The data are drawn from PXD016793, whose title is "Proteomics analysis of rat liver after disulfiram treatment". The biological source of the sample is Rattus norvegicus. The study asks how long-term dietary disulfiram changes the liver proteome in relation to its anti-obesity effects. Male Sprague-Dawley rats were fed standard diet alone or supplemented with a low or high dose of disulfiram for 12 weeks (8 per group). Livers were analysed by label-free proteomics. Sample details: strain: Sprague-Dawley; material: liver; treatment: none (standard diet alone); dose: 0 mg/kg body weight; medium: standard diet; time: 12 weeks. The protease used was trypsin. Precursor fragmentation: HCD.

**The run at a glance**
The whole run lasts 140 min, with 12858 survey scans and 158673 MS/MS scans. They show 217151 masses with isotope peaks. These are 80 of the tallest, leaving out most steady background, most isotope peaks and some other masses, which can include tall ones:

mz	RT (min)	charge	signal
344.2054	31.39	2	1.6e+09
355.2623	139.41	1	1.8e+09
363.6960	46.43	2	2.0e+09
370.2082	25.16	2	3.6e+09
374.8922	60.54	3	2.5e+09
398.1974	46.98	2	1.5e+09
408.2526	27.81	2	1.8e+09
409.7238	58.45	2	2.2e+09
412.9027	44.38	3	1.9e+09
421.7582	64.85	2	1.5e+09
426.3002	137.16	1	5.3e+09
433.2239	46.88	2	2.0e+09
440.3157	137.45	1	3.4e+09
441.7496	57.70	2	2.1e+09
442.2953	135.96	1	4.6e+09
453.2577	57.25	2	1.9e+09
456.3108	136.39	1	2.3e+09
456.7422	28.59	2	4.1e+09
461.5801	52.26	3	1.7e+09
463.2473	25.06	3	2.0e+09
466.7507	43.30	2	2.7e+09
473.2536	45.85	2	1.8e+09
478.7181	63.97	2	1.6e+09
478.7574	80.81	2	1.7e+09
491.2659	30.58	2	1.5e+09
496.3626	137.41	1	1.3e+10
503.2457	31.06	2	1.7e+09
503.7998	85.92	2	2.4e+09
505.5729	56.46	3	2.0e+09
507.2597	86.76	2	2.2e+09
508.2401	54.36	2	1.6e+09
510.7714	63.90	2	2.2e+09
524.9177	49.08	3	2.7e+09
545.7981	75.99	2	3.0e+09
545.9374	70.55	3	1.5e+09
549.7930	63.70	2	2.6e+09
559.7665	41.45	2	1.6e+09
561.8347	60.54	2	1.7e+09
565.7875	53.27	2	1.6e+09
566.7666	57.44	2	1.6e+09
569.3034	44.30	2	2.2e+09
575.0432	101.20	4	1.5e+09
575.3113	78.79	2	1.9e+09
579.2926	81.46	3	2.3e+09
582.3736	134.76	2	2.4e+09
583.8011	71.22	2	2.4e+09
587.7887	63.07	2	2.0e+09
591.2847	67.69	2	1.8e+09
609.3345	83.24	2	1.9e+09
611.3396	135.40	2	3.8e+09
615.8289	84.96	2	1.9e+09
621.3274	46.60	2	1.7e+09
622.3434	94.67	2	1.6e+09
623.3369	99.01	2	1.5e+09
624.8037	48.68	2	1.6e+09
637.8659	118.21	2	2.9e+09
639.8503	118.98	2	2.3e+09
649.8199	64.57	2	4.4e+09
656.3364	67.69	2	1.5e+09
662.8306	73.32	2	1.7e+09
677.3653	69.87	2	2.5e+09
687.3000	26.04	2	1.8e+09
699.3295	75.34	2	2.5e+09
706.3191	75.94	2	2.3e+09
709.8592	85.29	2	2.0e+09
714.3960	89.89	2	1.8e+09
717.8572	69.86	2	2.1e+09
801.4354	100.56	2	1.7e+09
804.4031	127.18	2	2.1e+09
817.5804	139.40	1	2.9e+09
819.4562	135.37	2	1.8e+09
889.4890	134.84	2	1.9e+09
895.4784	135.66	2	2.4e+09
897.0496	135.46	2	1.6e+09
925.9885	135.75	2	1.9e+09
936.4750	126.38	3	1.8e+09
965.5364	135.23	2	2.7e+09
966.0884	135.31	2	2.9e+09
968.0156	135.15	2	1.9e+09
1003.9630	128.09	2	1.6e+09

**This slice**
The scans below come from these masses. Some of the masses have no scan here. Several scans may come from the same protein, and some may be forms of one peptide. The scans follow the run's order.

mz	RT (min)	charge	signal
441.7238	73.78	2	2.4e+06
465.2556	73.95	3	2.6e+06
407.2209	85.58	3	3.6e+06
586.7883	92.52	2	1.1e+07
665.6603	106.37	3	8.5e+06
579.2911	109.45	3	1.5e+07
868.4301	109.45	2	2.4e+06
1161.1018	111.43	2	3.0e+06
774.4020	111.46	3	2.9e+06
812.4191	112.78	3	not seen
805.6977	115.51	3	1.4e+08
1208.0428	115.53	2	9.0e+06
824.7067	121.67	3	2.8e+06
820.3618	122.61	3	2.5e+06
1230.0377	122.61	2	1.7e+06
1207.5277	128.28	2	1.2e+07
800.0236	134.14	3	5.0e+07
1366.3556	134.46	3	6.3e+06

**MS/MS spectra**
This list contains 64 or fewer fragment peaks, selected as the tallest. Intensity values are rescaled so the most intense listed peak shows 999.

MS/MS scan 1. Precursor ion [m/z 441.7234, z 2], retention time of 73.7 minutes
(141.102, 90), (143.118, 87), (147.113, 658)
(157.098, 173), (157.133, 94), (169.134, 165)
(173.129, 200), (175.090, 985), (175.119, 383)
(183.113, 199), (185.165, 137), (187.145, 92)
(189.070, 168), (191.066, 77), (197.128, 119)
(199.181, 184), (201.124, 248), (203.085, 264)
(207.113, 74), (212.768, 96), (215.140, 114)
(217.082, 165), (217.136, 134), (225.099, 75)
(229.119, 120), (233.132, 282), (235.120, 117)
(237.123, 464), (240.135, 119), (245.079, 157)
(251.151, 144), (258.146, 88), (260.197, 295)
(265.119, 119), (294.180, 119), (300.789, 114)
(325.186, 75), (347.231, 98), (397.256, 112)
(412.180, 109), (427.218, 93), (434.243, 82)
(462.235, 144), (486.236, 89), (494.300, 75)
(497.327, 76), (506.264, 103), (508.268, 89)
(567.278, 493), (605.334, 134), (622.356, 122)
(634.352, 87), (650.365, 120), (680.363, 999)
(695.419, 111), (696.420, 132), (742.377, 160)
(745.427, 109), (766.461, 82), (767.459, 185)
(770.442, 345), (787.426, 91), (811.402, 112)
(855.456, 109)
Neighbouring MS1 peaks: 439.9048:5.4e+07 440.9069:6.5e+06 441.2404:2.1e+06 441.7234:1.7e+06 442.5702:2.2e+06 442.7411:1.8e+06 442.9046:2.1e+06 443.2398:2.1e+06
Candidate: AMLS[Formyl]TGFK
Est. probability: 55%
Not ruled out: AMLST[Formyl]GFK (30%)
Interpreted peaks under the best match:
- 147.113: y1+
- 175.090: a2+
- 203.085: b2+
- 294.180: y2+
- 434.243: y4-H2O+
- 567.278: y5+
- 680.363: y6+
- 811.402: y7+

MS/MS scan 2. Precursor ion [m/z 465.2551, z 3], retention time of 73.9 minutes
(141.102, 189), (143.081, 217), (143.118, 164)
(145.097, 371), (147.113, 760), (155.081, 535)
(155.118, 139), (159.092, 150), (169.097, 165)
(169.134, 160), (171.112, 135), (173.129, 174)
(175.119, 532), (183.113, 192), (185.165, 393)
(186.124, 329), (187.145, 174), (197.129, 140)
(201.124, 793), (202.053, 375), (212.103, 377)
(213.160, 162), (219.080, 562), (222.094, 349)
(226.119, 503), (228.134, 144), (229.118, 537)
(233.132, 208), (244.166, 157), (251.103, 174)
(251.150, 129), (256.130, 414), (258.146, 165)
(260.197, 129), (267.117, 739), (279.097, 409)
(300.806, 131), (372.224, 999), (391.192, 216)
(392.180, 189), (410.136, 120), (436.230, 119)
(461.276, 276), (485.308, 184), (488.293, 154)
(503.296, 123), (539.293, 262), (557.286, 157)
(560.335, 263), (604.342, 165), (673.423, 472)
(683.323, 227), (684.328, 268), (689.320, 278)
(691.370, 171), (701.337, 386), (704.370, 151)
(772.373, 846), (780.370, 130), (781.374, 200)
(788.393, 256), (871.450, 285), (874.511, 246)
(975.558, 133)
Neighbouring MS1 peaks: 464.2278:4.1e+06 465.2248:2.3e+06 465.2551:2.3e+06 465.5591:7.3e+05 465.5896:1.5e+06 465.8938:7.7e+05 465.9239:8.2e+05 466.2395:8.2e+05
Candidate: AM[Oxidation]LSTGFK[Carbamidomethyl]IPQK
Est. probability: 70%
Interpreted peaks:
- 147.113: y1+
- 155.081: b2-CH4SO+
- 219.080: b2+
- 258.146: y2-NH3+
- 372.224: y3+
- 485.308: y4+
- 874.511: y7+
- 975.558: y8+

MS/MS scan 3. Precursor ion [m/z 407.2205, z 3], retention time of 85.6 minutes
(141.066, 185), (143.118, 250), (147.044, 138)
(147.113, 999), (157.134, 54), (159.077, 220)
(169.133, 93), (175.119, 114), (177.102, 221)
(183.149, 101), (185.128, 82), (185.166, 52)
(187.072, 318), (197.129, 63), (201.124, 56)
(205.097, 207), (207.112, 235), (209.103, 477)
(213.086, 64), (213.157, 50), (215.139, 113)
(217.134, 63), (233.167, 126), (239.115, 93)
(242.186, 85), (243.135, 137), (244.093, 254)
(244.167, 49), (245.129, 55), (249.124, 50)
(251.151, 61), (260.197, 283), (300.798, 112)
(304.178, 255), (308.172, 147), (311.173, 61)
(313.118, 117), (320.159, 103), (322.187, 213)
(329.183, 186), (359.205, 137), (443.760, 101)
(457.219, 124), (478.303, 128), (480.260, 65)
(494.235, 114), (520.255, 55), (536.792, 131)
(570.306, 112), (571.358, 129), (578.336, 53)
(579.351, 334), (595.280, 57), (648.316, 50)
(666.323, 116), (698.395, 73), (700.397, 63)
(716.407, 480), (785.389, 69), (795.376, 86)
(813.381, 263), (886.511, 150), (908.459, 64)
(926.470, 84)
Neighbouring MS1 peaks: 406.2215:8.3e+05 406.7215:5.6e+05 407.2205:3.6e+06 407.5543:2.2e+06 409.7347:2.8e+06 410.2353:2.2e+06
Candidate: FGEGIHTAFLK
Est. probability: 99%
Interpreted peaks:
- 147.113: y1+
- 177.102: a2+
- 205.097: b2+
- 242.186: y2-H2O+
- 244.093: GEG internal
- 260.197: y2+
- 308.172: GIH internal
- 320.159: TAF internal
- 443.760: y8++
- 457.219: HTAF internal
- 478.303: y4+
- 536.792: y10++
- 579.351: y5+
- 698.395: y6-H2O+
- 716.407: y6+
- 785.389: a8+
- 795.376: b8-H2O+
- 813.381: b8+
- 886.511: y8+

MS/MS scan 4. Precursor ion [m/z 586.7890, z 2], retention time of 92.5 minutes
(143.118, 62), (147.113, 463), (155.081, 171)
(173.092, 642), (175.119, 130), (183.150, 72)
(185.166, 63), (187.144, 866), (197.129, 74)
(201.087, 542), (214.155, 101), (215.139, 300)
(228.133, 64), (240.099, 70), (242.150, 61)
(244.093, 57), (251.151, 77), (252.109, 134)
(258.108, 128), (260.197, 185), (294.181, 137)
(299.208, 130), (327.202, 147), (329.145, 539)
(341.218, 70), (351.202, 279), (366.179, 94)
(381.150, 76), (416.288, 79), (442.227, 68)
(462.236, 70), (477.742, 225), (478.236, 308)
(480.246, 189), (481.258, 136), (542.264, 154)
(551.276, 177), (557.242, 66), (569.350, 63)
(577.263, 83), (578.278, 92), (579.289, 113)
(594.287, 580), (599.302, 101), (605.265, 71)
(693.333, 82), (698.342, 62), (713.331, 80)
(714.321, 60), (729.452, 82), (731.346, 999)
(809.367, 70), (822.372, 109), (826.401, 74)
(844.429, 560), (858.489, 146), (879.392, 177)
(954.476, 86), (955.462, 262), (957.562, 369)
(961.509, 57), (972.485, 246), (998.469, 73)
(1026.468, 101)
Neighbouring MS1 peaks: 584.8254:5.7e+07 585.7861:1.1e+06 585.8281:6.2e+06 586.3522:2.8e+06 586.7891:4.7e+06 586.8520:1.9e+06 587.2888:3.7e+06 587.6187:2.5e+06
Candidate: AEQLHNEGFK
Est. probability: 99%
Interpreted peaks:
- 147.113: y1+
- 173.092: a2+
- 201.087: b2+
- 214.155: QL-CO internal
- 240.099: EQ-H2O internal
- 242.150: QL internal
- 244.093: NE internal
- 251.151: LH internal
- 252.109: HN internal
- 258.108: EQ internal
- 294.181: y2+
- 329.145: b3+
- 351.202: y3+
- 366.179: y6++
- 381.150: HNE internal
- 442.227: b4+
- 462.236: y4-H2O+
- 477.742: y8-H2O++
- 478.236: y8-NH3++
- 480.246: y4+
- 542.264: y9-H2O++
- 577.263: y5-NH3+
- 578.278: parent-NH3++
- 579.289: b5+
- 594.287: y5+
- 693.333: b6+
- 713.331: y6-H2O+
- 714.321: y6-NH3+
- 731.346: y6+
- 822.372: b7+
- 844.429: y7+
- 879.392: b8+
- 954.476: y8-H2O+
- 955.462: y8-NH3+
- 972.485: y8+
- 998.469: a9+
- 1026.468: b9+

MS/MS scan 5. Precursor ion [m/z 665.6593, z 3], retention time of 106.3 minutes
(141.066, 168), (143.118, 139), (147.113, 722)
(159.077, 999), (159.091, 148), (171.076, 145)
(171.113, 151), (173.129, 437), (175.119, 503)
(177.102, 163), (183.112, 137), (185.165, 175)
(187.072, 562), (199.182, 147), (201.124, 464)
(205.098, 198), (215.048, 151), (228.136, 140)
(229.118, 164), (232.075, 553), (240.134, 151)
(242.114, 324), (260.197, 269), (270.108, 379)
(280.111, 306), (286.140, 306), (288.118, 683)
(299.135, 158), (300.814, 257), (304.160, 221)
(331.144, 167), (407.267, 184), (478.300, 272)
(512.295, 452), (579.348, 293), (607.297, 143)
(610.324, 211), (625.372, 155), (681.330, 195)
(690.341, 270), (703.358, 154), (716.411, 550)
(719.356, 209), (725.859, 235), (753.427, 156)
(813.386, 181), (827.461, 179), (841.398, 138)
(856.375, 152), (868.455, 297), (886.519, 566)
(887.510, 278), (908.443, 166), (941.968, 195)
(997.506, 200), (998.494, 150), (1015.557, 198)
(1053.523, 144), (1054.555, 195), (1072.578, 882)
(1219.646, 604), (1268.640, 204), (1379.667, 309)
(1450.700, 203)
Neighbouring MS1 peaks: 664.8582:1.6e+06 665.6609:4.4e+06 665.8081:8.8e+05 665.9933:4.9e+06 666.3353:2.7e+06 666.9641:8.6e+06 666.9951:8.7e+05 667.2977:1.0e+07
Relative to scan 3, this peptide measures about 775.32 Da heavier. The peaks in common include scan 3's y1+, y2+, y4+, y5+, y6+ and y8+.
Candidate: ASTGEVAC[Carbamidomethyl]FGEGIHTAFLK
Est. probability: 99%
Interpreted peaks:
- 141.066: b2-H2O+
- 143.118: VA-CO internal
- 147.113: y1+
- 159.077: b2+
- 171.113: VA internal
- 177.102: FG-CO internal
- 187.072: GE internal
- 201.124: EV-CO internal
- 205.098: FG internal
- 229.118: EV internal
- 232.075: AC[Carbamidomethyl] internal
- 242.114: b3-H2O+
- 260.197: y2+
- 270.108: TGE-H2O internal
- 286.140: GEV internal
- 288.118: TGE internal
- 299.135: b4-H2O+
- 331.144: VAC[Carbamidomethyl] internal
- 407.267: y3+
- 478.300: y4+
- 579.348: y5+
- 610.324: y11++
- 681.330: y12-H2O++
- 690.341: y12++
- 716.411: y6+
- 725.859: y13++
- 886.519: y8+
- 1015.557: y9+
- 1054.555: y10-H2O+
- 1072.578: y10+
- 1219.646: y11+
- 1379.667: y12+
- 1450.700: y13+

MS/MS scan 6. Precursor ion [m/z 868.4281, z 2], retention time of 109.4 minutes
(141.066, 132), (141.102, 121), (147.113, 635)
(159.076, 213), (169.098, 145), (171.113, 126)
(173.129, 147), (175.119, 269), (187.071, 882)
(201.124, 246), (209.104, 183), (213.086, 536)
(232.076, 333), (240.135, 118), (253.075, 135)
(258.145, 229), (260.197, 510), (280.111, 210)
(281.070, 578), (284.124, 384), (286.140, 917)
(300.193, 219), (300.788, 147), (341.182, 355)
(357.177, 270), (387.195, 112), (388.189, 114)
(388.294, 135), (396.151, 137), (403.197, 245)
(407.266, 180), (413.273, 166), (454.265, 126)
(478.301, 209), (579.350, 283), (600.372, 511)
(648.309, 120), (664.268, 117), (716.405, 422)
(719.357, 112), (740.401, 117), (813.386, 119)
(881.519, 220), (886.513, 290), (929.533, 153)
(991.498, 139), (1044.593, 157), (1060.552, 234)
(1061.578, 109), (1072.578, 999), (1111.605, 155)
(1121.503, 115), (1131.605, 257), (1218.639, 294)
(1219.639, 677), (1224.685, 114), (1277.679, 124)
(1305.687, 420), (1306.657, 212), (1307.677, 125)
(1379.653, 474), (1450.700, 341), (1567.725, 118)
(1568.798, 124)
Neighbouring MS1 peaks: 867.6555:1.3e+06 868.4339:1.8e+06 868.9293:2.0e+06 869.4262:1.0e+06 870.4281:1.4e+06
Relative to scan 5, this peptide measures about 259.11 Da lighter. Recurring here: scan 5's y3+, y4+, y5+, y6+, y8+, y10+, y11+ and y13+.
Candidate: GEVAC[Carbamidomethyl]FGEGIHTAFLK
Est. probability: 99%
Interpreted peaks:
- 147.113: y1+
- 159.076: a2+
- 171.113: VA internal
- 187.071: b2+
- 232.076: AC[Carbamidomethyl] internal
- 258.145: a3+
- 260.197: y2+
- 286.140: b3+
- 357.177: b4+
- 407.266: y3+
- 478.301: y4+
- 579.350: y5+
- 664.268: b6+
- 716.405: y6+
- 886.513: y8+
- 1072.578: y10+
- 1219.639: y11+
- 1450.700: y13+

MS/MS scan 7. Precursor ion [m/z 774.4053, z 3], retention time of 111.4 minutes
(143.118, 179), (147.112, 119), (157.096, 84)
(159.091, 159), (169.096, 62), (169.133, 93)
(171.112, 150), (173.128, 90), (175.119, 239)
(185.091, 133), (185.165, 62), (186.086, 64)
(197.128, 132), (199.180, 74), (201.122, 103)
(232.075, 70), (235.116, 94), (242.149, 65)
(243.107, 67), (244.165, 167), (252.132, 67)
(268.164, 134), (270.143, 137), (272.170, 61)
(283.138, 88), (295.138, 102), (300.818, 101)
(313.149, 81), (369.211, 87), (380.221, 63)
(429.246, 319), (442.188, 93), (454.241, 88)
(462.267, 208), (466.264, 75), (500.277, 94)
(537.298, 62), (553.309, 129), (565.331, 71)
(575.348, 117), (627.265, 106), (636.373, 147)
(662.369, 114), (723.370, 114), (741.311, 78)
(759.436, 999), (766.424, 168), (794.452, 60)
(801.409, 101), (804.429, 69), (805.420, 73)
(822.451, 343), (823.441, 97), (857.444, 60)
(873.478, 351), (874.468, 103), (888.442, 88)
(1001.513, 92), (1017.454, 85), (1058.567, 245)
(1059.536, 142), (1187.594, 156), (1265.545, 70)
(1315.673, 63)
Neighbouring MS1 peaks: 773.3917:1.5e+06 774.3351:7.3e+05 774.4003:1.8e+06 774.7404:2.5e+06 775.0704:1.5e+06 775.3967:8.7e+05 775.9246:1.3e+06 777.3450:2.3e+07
Candidate: VPATPVAWPSQEGQNPSLSSIR
Est. probability: 99%
Interpreted peaks:
- 143.118: VA-CO internal
- 157.096: PS-CO internal
- 159.091: W immonium
- 169.096: PA internal
- 169.133: a2+
- 171.112: VA internal
- 173.128: SL-CO internal
- 175.119: y1+
- 185.091: PS internal
- 186.086: GQ internal
- 197.128: b2+
- 201.122: SL internal
- 243.107: QN internal
- 252.132: PAT-H2O internal
- 268.164: b3+
- 270.143: PAT internal
- 295.138: PSQ-H2O internal
- 313.149: PSQ internal
- 369.211: b4+
- 380.221: y7++
- 454.241: PVAW internal
- 462.267: y4+
- 466.264: b5+
- 565.331: b6+
- 575.348: y5+
- 636.373: b7+
- 759.436: y7+
- 794.452: a8+
- 804.429: b8-H2O+
- 822.451: b8+
- 873.478: y8+
- 1058.567: y10+
- 1187.594: y11+
- 1315.673: y12+

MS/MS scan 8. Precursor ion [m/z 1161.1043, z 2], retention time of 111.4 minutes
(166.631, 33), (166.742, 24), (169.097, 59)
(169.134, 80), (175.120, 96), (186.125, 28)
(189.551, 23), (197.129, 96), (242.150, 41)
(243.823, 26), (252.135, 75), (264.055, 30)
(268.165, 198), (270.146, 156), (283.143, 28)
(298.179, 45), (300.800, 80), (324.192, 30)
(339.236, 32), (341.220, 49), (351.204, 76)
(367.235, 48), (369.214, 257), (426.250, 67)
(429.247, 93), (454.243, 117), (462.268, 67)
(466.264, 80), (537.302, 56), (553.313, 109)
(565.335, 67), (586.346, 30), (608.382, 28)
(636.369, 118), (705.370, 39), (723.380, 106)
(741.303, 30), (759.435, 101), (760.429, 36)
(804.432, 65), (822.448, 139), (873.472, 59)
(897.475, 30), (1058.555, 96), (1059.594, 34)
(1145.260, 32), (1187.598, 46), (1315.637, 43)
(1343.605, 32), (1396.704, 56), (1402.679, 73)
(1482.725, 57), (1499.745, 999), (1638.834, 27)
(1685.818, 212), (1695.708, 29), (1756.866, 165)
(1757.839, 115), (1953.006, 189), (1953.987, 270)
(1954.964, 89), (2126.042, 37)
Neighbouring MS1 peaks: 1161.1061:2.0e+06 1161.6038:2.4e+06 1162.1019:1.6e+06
Same neutral mass as scan 7, at another charge and at about the same time. The peaks in common include that scan's b7+, b8+, y1+, y4+, y7+, y8+, y10+ and y11+.
Candidate: VPATPVAWPSQEGQNPSLSSIR
Est. probability: 99%
Interpreted peaks:
- 169.097: PA internal
- 169.134: a2+
- 175.120: y1+
- 197.129: b2+
- 252.135: PAT-H2O internal
- 268.165: b3+
- 270.146: PAT internal
- 341.220: a4+
- 351.204: b4-H2O+
- 369.214: b4+
- 454.243: PVAW internal
- 462.268: y4+
- 466.264: b5+
- 537.302: PATPVA internal
- 565.335: b6+
- 636.369: b7+
- 759.435: y7+
- 804.432: b8-H2O+
- 822.448: b8+
- 873.472: y8+
- 1058.555: y10+
- 1187.598: y11+
- 1315.637: y12+
- 1402.679: y13+
- 1482.725: y14-NH3+
- 1499.745: y14+
- 1685.818: y15+
- 1756.866: y16+
- 1953.006: y18+

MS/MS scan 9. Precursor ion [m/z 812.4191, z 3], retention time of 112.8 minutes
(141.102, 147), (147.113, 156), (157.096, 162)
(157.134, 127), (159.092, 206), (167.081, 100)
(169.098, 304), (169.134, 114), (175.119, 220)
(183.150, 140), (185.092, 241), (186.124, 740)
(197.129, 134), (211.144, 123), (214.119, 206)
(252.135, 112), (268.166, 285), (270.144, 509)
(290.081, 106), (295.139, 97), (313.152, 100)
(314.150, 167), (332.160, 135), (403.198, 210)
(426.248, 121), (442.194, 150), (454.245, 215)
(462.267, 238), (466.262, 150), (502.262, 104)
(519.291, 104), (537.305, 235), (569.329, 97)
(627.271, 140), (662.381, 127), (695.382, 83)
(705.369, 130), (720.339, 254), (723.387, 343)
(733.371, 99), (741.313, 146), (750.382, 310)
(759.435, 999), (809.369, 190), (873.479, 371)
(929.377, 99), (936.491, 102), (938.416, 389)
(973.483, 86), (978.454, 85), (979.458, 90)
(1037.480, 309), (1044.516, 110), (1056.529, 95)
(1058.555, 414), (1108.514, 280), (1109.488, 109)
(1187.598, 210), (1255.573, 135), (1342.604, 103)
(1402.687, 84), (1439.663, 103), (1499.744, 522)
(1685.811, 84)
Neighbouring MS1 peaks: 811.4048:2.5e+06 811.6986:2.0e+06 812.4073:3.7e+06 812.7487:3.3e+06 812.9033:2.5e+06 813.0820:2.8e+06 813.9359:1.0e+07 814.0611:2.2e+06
Relative to scan 7, this peptide measures about 114.04 Da heavier. Shared peaks include scan 7's y1+, y4+, y7+, y8+, y10+ and y11+. Shifted by that mass: that scan's b8+ to 936.491 (b9+ here).
Candidate: NVPATPVAWPSQEGQNPSLSSIR
Est. probability: 99%
Interpreted peaks:
- 159.092: W immonium
- 175.119: y1+
- 186.124: a2+
- 214.119: b2+
- 252.135: PAT-H2O internal
- 268.166: VPA internal
- 270.144: PAT internal
- 295.139: PSQ-H2O internal
- 313.152: PSQ internal
- 442.194: PSQE internal
- 454.245: PVAW internal
- 462.267: y4+
- 537.305: PATPVA internal
- 627.271: PSQEGQ internal
- 662.381: y6+
- 750.382: y14++
- 759.435: y7+
- 873.479: y8+
- 936.491: b9+
- 1058.555: y10+
- 1187.598: y11+
- 1402.687: y13+
- 1499.744: y14+
- 1685.811: y15+

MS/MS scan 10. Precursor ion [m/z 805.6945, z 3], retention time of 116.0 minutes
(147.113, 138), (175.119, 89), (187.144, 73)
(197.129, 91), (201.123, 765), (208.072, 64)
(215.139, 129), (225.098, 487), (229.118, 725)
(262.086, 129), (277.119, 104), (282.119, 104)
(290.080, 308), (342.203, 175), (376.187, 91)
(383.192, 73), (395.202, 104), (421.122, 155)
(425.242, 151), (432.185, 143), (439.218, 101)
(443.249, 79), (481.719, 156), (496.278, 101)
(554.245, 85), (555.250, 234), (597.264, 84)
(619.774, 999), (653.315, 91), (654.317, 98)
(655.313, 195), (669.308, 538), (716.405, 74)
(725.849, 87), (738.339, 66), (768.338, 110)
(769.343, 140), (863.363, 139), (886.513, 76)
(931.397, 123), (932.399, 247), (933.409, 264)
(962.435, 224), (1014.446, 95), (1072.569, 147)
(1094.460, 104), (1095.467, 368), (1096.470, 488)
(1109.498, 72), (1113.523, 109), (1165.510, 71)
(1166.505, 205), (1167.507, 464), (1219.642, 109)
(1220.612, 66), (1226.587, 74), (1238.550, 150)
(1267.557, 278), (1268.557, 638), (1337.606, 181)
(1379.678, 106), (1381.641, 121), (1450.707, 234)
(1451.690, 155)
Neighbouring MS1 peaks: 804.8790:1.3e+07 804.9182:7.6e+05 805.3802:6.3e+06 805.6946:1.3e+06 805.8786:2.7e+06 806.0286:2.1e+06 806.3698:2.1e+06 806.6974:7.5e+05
Compared with scan 5, the neutral mass is about 420.11 Da heavier. Shared peaks include scan 5's y1+, y6+, y8+, y10+, y11+, y12+, y13+ and y13++.
Candidate: C[Carbamidomethyl]EMASTGEVAC[Carbamidomethyl]FGEGIHTAFLK
Est. probability: 90%
Interpreted peaks:
- 147.113: y1+
- 262.086: a2+
- 290.080: b2+
- 421.122: b3+
- 716.405: y6+
- 725.849: y13++
- 886.513: y8+
- 1072.569: y10+
- 1219.642: y11+
- 1379.678: y12+
- 1450.707: y13+
Likely interfering peptide: DLLTAYYDVDYEK, 2+, precursor 804.38. Ions: b2+ 229.118, b3+ 342.203, y3+ 439.218, b4+ 443.249, y4+ 554.245, y5+ 653.315, y6+ 768.338, y7+ 931.397, y8+ 1094.460

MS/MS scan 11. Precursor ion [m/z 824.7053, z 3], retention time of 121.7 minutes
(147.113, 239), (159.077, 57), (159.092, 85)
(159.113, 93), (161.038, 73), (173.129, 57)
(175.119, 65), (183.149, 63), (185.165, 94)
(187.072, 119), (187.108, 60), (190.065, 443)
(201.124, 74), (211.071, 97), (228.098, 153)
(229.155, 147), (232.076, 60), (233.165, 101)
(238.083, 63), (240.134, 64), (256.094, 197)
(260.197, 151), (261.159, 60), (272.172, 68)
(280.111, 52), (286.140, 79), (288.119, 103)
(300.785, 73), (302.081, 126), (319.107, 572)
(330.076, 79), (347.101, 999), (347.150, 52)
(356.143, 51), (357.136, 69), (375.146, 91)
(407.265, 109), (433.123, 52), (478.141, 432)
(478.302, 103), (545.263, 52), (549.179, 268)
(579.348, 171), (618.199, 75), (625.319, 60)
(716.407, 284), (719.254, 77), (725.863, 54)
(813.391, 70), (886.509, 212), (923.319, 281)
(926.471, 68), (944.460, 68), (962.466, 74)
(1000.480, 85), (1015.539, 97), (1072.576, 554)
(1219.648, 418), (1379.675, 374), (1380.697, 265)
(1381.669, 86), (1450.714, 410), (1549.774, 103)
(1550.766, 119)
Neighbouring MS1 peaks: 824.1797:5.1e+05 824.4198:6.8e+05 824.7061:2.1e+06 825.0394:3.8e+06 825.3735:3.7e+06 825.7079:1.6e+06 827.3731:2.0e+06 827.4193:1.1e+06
Against scan 10, the neutral mass is about 57.03 Da heavier. Recurring here: that scan's y1+, y6+, y8+, y10+, y11+, y12+, y13+ and y13++.
Candidate: [Carbamidomethyl]-C[Carbamidomethyl]EMASTGEVAC[Carbamidomethyl]FGEGIHTAFLK
Est. probability: 80%
Not ruled out: C[Carbamidomethyl]E[Carbamidomethyl]MASTGEVAC[Carbamidomethyl]FGEGIHTAFLK (10%)
Interpreted peaks under the best match:
- 147.113: y1+
- 159.077: AS internal
- 187.072: GE internal
- 190.065: a1+
- 232.076: AC[Carbamidomethyl] internal
- 233.165: FL-CO internal
- 260.197: y2+
- 261.159: FL internal
- 286.140: GEV internal
- 288.119: TGE internal
- 319.107: a2+
- 347.101: b2+
- 407.265: y3+
- 478.141: b3+
- 478.302: y4+
- 549.179: b4+
- 579.348: y5+
- 618.199: b5-H2O+
- 716.407: y6+
- 719.254: b6-H2O+
- 725.863: y13++
- 886.509: y8+
- 923.319: b8+
- 962.466: y18++
- 1072.576: y10+
- 1219.648: y11+
- 1379.675: y12+
- 1450.714: y13+
- 1549.774: y14+
- 1550.766: y14+ 13C

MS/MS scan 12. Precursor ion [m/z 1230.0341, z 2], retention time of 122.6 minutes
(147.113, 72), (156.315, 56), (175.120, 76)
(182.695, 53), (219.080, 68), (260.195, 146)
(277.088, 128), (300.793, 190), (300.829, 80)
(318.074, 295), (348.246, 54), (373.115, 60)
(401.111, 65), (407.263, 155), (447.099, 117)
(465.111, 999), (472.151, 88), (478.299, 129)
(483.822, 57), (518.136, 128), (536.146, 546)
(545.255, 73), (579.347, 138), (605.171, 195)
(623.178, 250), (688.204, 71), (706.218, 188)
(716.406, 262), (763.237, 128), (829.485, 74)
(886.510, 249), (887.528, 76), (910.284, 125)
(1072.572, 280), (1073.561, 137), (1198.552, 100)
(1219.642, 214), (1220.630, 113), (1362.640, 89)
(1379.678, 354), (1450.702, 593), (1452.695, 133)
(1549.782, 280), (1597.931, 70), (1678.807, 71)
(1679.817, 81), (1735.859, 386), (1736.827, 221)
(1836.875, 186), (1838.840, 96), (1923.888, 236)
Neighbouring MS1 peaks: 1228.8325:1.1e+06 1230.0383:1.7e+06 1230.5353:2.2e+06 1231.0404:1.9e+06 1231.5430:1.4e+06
Compared with scan 10, this peptide measures about 43.99 Da heavier. Recurring here: scan 10's y1+, y6+, y8+, y10+, y11+, y12+ and y13+. Shifted by that mass: scan 10's b3+ to 465.111.
Candidate: [Formyl]-C[Carbamidomethyl]EM[Oxidation]ASTGEVAC[Carbamidomethyl]FGEGIHTAFLK
Est. probability: 90%
Interpreted peaks:
- 147.113: y1+
- 219.080: M[Oxidation]A internal
- 260.195: y2+
- 318.074: b2+
- 401.111: b3-CH4SO+
- 407.263: y3+
- 447.099: b3-H2O+
- 465.111: b3+
- 472.151: b4-CH4SO+
- 478.299: y4+
- 518.136: b4-H2O+
- 536.146: b4+
- 579.347: y5+
- 605.171: b5-H2O+
- 623.178: b5+
- 706.218: b6-H2O+
- 716.406: y6+
- 763.237: b7-H2O+
- 829.485: y7+
- 886.510: y8+
- 910.284: b8+
- 1072.572: y10+
- 1219.642: y11+
- 1362.640: y12-NH3+
- 1379.678: y12+
- 1450.702: y13+
- 1549.782: y14+
- 1678.807: y15+
- 1679.817: y15+ 13C
- 1735.859: y16+
- 1836.875: y17+
- 1923.888: y18+

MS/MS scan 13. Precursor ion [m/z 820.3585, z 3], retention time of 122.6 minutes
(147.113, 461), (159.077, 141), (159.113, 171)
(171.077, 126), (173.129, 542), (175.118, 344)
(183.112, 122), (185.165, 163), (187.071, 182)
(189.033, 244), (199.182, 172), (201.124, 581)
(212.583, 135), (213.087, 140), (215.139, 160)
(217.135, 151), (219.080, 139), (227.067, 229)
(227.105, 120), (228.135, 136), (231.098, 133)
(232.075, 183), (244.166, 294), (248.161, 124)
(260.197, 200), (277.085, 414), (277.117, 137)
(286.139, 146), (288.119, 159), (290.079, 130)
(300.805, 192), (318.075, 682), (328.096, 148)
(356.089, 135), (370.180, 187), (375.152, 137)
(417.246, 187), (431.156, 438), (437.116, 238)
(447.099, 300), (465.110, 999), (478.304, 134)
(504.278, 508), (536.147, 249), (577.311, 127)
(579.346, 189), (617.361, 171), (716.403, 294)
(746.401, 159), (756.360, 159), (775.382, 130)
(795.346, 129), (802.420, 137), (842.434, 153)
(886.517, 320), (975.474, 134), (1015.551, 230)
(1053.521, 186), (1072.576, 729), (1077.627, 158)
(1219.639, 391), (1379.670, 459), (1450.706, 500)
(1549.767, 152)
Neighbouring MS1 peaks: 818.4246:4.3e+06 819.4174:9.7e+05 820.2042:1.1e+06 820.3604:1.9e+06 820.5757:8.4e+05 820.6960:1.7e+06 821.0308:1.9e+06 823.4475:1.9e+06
Same neutral mass as scan 12, in a different charge state and at about the same time. Recurring here: scan 12's y5+, y6+, y8+, y10+, y11+, y12+, y13+ and y14+.
Candidate: [Formyl]-C[Carbamidomethyl]EM[Oxidation]ASTGEVAC[Carbamidomethyl]FGEGIHTAFLK
Est. probability: 90%
Interpreted peaks:
- 147.113: y1+
- 159.077: AS internal
- 187.071: GE internal
- 189.033: b1+
- 219.080: M[Oxidation]A internal
- 232.075: AC[Carbamidomethyl] internal
- 260.197: y2+
- 277.085: EM[Oxidation] internal
- 286.139: GEV internal
- 288.119: TGE internal
- 290.079: a2+
- 318.075: b2+
- 375.152: STGE internal
- 437.116: a3+
- 447.099: b3-H2O+
- 465.110: b3+
- 478.304: y4+
- 536.147: b4+
- 579.346: y5+
- 716.403: y6+
- 775.382: y14++
- 886.517: y8+
- 1015.551: y9+
- 1072.576: y10+
- 1219.639: y11+
- 1379.670: y12+
- 1450.706: y13+
- 1549.767: y14+

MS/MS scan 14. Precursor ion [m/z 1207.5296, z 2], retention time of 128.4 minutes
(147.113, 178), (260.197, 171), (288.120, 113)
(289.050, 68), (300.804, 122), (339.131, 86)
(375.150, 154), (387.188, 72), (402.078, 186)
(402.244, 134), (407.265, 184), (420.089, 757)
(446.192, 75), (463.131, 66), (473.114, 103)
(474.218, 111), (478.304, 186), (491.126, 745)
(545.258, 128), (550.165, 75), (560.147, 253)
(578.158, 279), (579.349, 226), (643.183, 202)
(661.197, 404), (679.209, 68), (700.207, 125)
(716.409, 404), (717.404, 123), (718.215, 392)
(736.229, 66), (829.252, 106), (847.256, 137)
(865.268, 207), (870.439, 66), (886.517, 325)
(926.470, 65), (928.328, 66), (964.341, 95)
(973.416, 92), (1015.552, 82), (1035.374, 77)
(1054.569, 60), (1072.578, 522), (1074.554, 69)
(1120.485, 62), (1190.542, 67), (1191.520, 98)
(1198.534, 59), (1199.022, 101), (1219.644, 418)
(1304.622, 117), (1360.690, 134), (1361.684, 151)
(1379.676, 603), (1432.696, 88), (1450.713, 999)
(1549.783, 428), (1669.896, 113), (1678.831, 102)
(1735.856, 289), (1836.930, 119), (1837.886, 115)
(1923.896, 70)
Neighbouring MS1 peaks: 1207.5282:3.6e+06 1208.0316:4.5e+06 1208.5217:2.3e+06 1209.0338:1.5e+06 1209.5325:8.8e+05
Compared with scan 10, this peptide measures about 1.02 Da lighter. Shared peaks include scan 10's y1+, y6+, y8+, y10+, y11+, y12+ and y13+.
Candidate: C[Pyro-carbamidomethyl]EM[Oxidation]ASTGEVAC[Carbamidomethyl]FGEGIHTAFLK
Est. probability: 75%
Interpreted peaks:
- 147.113: y1+
- 260.197: y2+
- 288.120: TGE internal
- 375.150: STGE internal
- 387.188: TGEV internal
- 402.078: b3-H2O+
- 407.265: y3+
- 420.089: b3+
- 463.131: a4+
- 473.114: b4-H2O+
- 478.304: y4+
- 491.126: b4+
- 550.165: a5+
- 560.147: b5-H2O+
- 578.158: b5+
- 579.349: y5+
- 661.197: b6-H2O+
- 679.209: b6+
- 716.409: y6+
- 718.215: b7-H2O+
- 736.229: b7+
- 847.256: b8-H2O+
- 865.268: b8+
- 886.517: y8+
- 964.341: b9+
- 1015.552: y9+
- 1035.374: b10+
- 1054.569: y10-H2O+
- 1072.578: y10+
- 1199.022: parent-NH3++
- 1219.644: y11+
- 1379.676: y12+
- 1432.696: y13-H2O+
- 1450.713: y13+
- 1549.783: y14+
- 1678.831: y15+
- 1735.856: y16+

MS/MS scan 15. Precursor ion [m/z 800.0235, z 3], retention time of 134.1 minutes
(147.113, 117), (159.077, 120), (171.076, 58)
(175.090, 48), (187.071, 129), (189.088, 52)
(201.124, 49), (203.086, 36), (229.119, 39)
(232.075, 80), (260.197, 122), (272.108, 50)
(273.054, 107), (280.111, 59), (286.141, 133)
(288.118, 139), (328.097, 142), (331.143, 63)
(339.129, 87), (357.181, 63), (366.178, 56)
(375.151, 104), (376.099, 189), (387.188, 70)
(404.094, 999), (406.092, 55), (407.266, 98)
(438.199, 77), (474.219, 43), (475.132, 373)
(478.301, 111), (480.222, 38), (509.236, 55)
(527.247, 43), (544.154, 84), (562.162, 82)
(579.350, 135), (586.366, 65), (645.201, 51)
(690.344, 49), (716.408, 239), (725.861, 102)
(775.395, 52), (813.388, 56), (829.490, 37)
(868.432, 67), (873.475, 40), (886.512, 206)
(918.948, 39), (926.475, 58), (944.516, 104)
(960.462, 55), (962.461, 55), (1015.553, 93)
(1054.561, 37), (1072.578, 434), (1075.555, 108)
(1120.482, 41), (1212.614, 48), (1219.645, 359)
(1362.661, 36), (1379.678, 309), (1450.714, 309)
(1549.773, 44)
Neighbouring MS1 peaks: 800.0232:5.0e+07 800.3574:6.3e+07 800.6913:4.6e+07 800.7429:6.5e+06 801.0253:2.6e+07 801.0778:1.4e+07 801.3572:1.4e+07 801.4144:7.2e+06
Against scan 10, this peptide measures about 17.01 Da lighter. Shared peaks include that scan's y1+, y6+, y8+, y10+, y11+, y12+, y13+ and y13++.
Candidate: C[Pyro-carbamidomethyl]EMASTGEVAC[Carbamidomethyl]FGEGIHTAFLK
Est. probability: 75%
Interpreted peaks:
- 147.113: y1+
- 159.077: AS internal
- 171.076: ST-H2O internal
- 175.090: MA-CO internal
- 187.071: GE internal
- 189.088: ST internal
- 201.124: EV-CO internal
- 203.086: MA internal
- 229.119: EV internal
- 232.075: AC[Carbamidomethyl] internal
- 260.197: y2+
- 273.054: b2+
- 286.141: GEV internal
- 288.118: TGE internal
- 331.143: VAC[Carbamidomethyl] internal
- 375.151: STGE internal
- 376.099: a3+
- 387.188: TGEV internal
- 404.094: b3+
- 407.266: y3+
- 475.132: b4+
- 478.301: y4+
- 544.154: b5-H2O+
- 562.162: b5+
- 579.350: y5+
- 645.201: b6-H2O+
- 690.344: y12++
- 716.408: y6+
- 725.861: y13++
- 775.395: y14++
- 829.490: y7+
- 868.432: y16++
- 886.512: y8+
- 918.948: y17++
- 962.461: y18++
- 1015.553: y9+
- 1054.561: y10-H2O+
- 1072.578: y10+
- 1219.645: y11+
- 1362.661: y12-NH3+
- 1379.678: y12+
- 1450.714: y13+
- 1549.773: y14+

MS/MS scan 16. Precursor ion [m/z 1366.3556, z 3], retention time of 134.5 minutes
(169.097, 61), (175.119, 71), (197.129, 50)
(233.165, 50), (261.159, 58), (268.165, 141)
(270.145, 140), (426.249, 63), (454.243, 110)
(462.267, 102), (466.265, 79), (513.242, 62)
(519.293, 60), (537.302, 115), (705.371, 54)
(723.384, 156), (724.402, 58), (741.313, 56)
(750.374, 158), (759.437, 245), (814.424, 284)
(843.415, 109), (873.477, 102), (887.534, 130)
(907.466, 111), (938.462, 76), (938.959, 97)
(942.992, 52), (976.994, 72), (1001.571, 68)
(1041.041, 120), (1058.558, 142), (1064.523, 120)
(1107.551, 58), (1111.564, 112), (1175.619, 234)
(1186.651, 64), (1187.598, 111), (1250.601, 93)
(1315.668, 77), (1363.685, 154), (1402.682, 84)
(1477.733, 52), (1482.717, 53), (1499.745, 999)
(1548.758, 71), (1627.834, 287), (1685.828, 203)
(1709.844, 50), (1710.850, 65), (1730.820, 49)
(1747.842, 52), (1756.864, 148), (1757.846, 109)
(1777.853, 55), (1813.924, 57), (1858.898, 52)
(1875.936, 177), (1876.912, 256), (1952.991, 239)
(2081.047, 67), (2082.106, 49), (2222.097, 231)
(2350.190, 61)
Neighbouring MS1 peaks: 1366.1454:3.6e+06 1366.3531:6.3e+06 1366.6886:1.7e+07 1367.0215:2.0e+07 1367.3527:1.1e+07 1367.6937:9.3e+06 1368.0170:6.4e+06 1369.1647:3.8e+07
Candidate: LFATEATSDWLNANNVPATPVAWPSQEGQNPSLSSIRK
Est. probability: 60%
Interpreted peaks:
- 233.165: a2+
- 261.159: b2+
- 268.165: VPA internal
- 270.145: PAT internal
- 454.243: PVAW internal
- 466.265: PATPV internal
- 537.302: PATPVA internal
- 814.424: y15++
- 887.534: y8+
- 907.466: y16++
- 942.992: y17++
- 1001.571: y9+
- 1041.041: y19++
- 1175.619: y22++
- 1186.651: y11+
- 1402.682: b13-H2O+
- 1627.834: y15+
- 1730.820: b16-NH3+
- 1747.842: b16+
- 1813.924: y16+
- 2081.047: y19+
- 2350.190: y22+

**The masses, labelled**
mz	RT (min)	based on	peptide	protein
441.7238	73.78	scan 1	AMLS[Formyl]TGFK (site uncertain)	Cps1
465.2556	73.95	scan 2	AM[Oxidation]LSTGFK[Carbamidomethyl]IPQK (uncertain)	Cps1, if the peptide is right
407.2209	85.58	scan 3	FGEGIHTAFLK	Cps1
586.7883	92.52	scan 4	AEQLHNEGFK	Cps1
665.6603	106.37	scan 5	ASTGEVAC[Carbamidomethyl]FGEGIHTAFLK	Cps1
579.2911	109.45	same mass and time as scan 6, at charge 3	GEVAC[Carbamidomethyl]FGEGIHTAFLK	Cps1
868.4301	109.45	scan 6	GEVAC[Carbamidomethyl]FGEGIHTAFLK	Cps1
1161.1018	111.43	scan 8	VPATPVAWPSQEGQNPSLSSIR	Cps1
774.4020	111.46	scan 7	VPATPVAWPSQEGQNPSLSSIR	Cps1
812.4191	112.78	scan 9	NVPATPVAWPSQEGQNPSLSSIR	Cps1
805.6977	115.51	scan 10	C[Carbamidomethyl]EMASTGEVAC[Carbamidomethyl]FGEGIHTAFLK	Cps1
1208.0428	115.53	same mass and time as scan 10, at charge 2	C[Carbamidomethyl]EMASTGEVAC[Carbamidomethyl]FGEGIHTAFLK	Cps1
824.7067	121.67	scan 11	[Carbamidomethyl]-C[Carbamidomethyl]EMASTGEVAC[Carbamidomethyl]FGEGIHTAFLK (site uncertain)	Cps1
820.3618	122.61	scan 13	[Formyl]-C[Carbamidomethyl]EM[Oxidation]ASTGEVAC[Carbamidomethyl]FGEGIHTAFLK	Cps1
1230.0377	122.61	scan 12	[Formyl]-C[Carbamidomethyl]EM[Oxidation]ASTGEVAC[Carbamidomethyl]FGEGIHTAFLK	Cps1
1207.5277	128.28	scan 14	C[Pyro-carbamidomethyl]EM[Oxidation]ASTGEVAC[Carbamidomethyl]FGEGIHTAFLK (uncertain)	Cps1, if the peptide is right
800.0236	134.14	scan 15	C[Pyro-carbamidomethyl]EMASTGEVAC[Carbamidomethyl]FGEGIHTAFLK (uncertain)	Cps1, if the peptide is right
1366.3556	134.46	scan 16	LFATEATSDWLNANNVPATPVAWPSQEGQNPSLSSIRK (uncertain)	Cps1, if the peptide is right

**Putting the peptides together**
- Scans 1, 3, 4, 5, 6, 7, 8, 9, 10, 11, 12 and 13: 8 peptides of Carbamoyl-phosphate synthase [ammonia], mitochondrial (Cps1, P07756). These scans cover residues 1327-1356, 1378-1387 and 1402-1424 of its 1500 residues. Scans 2, 14, 15 and 16 may belong here too.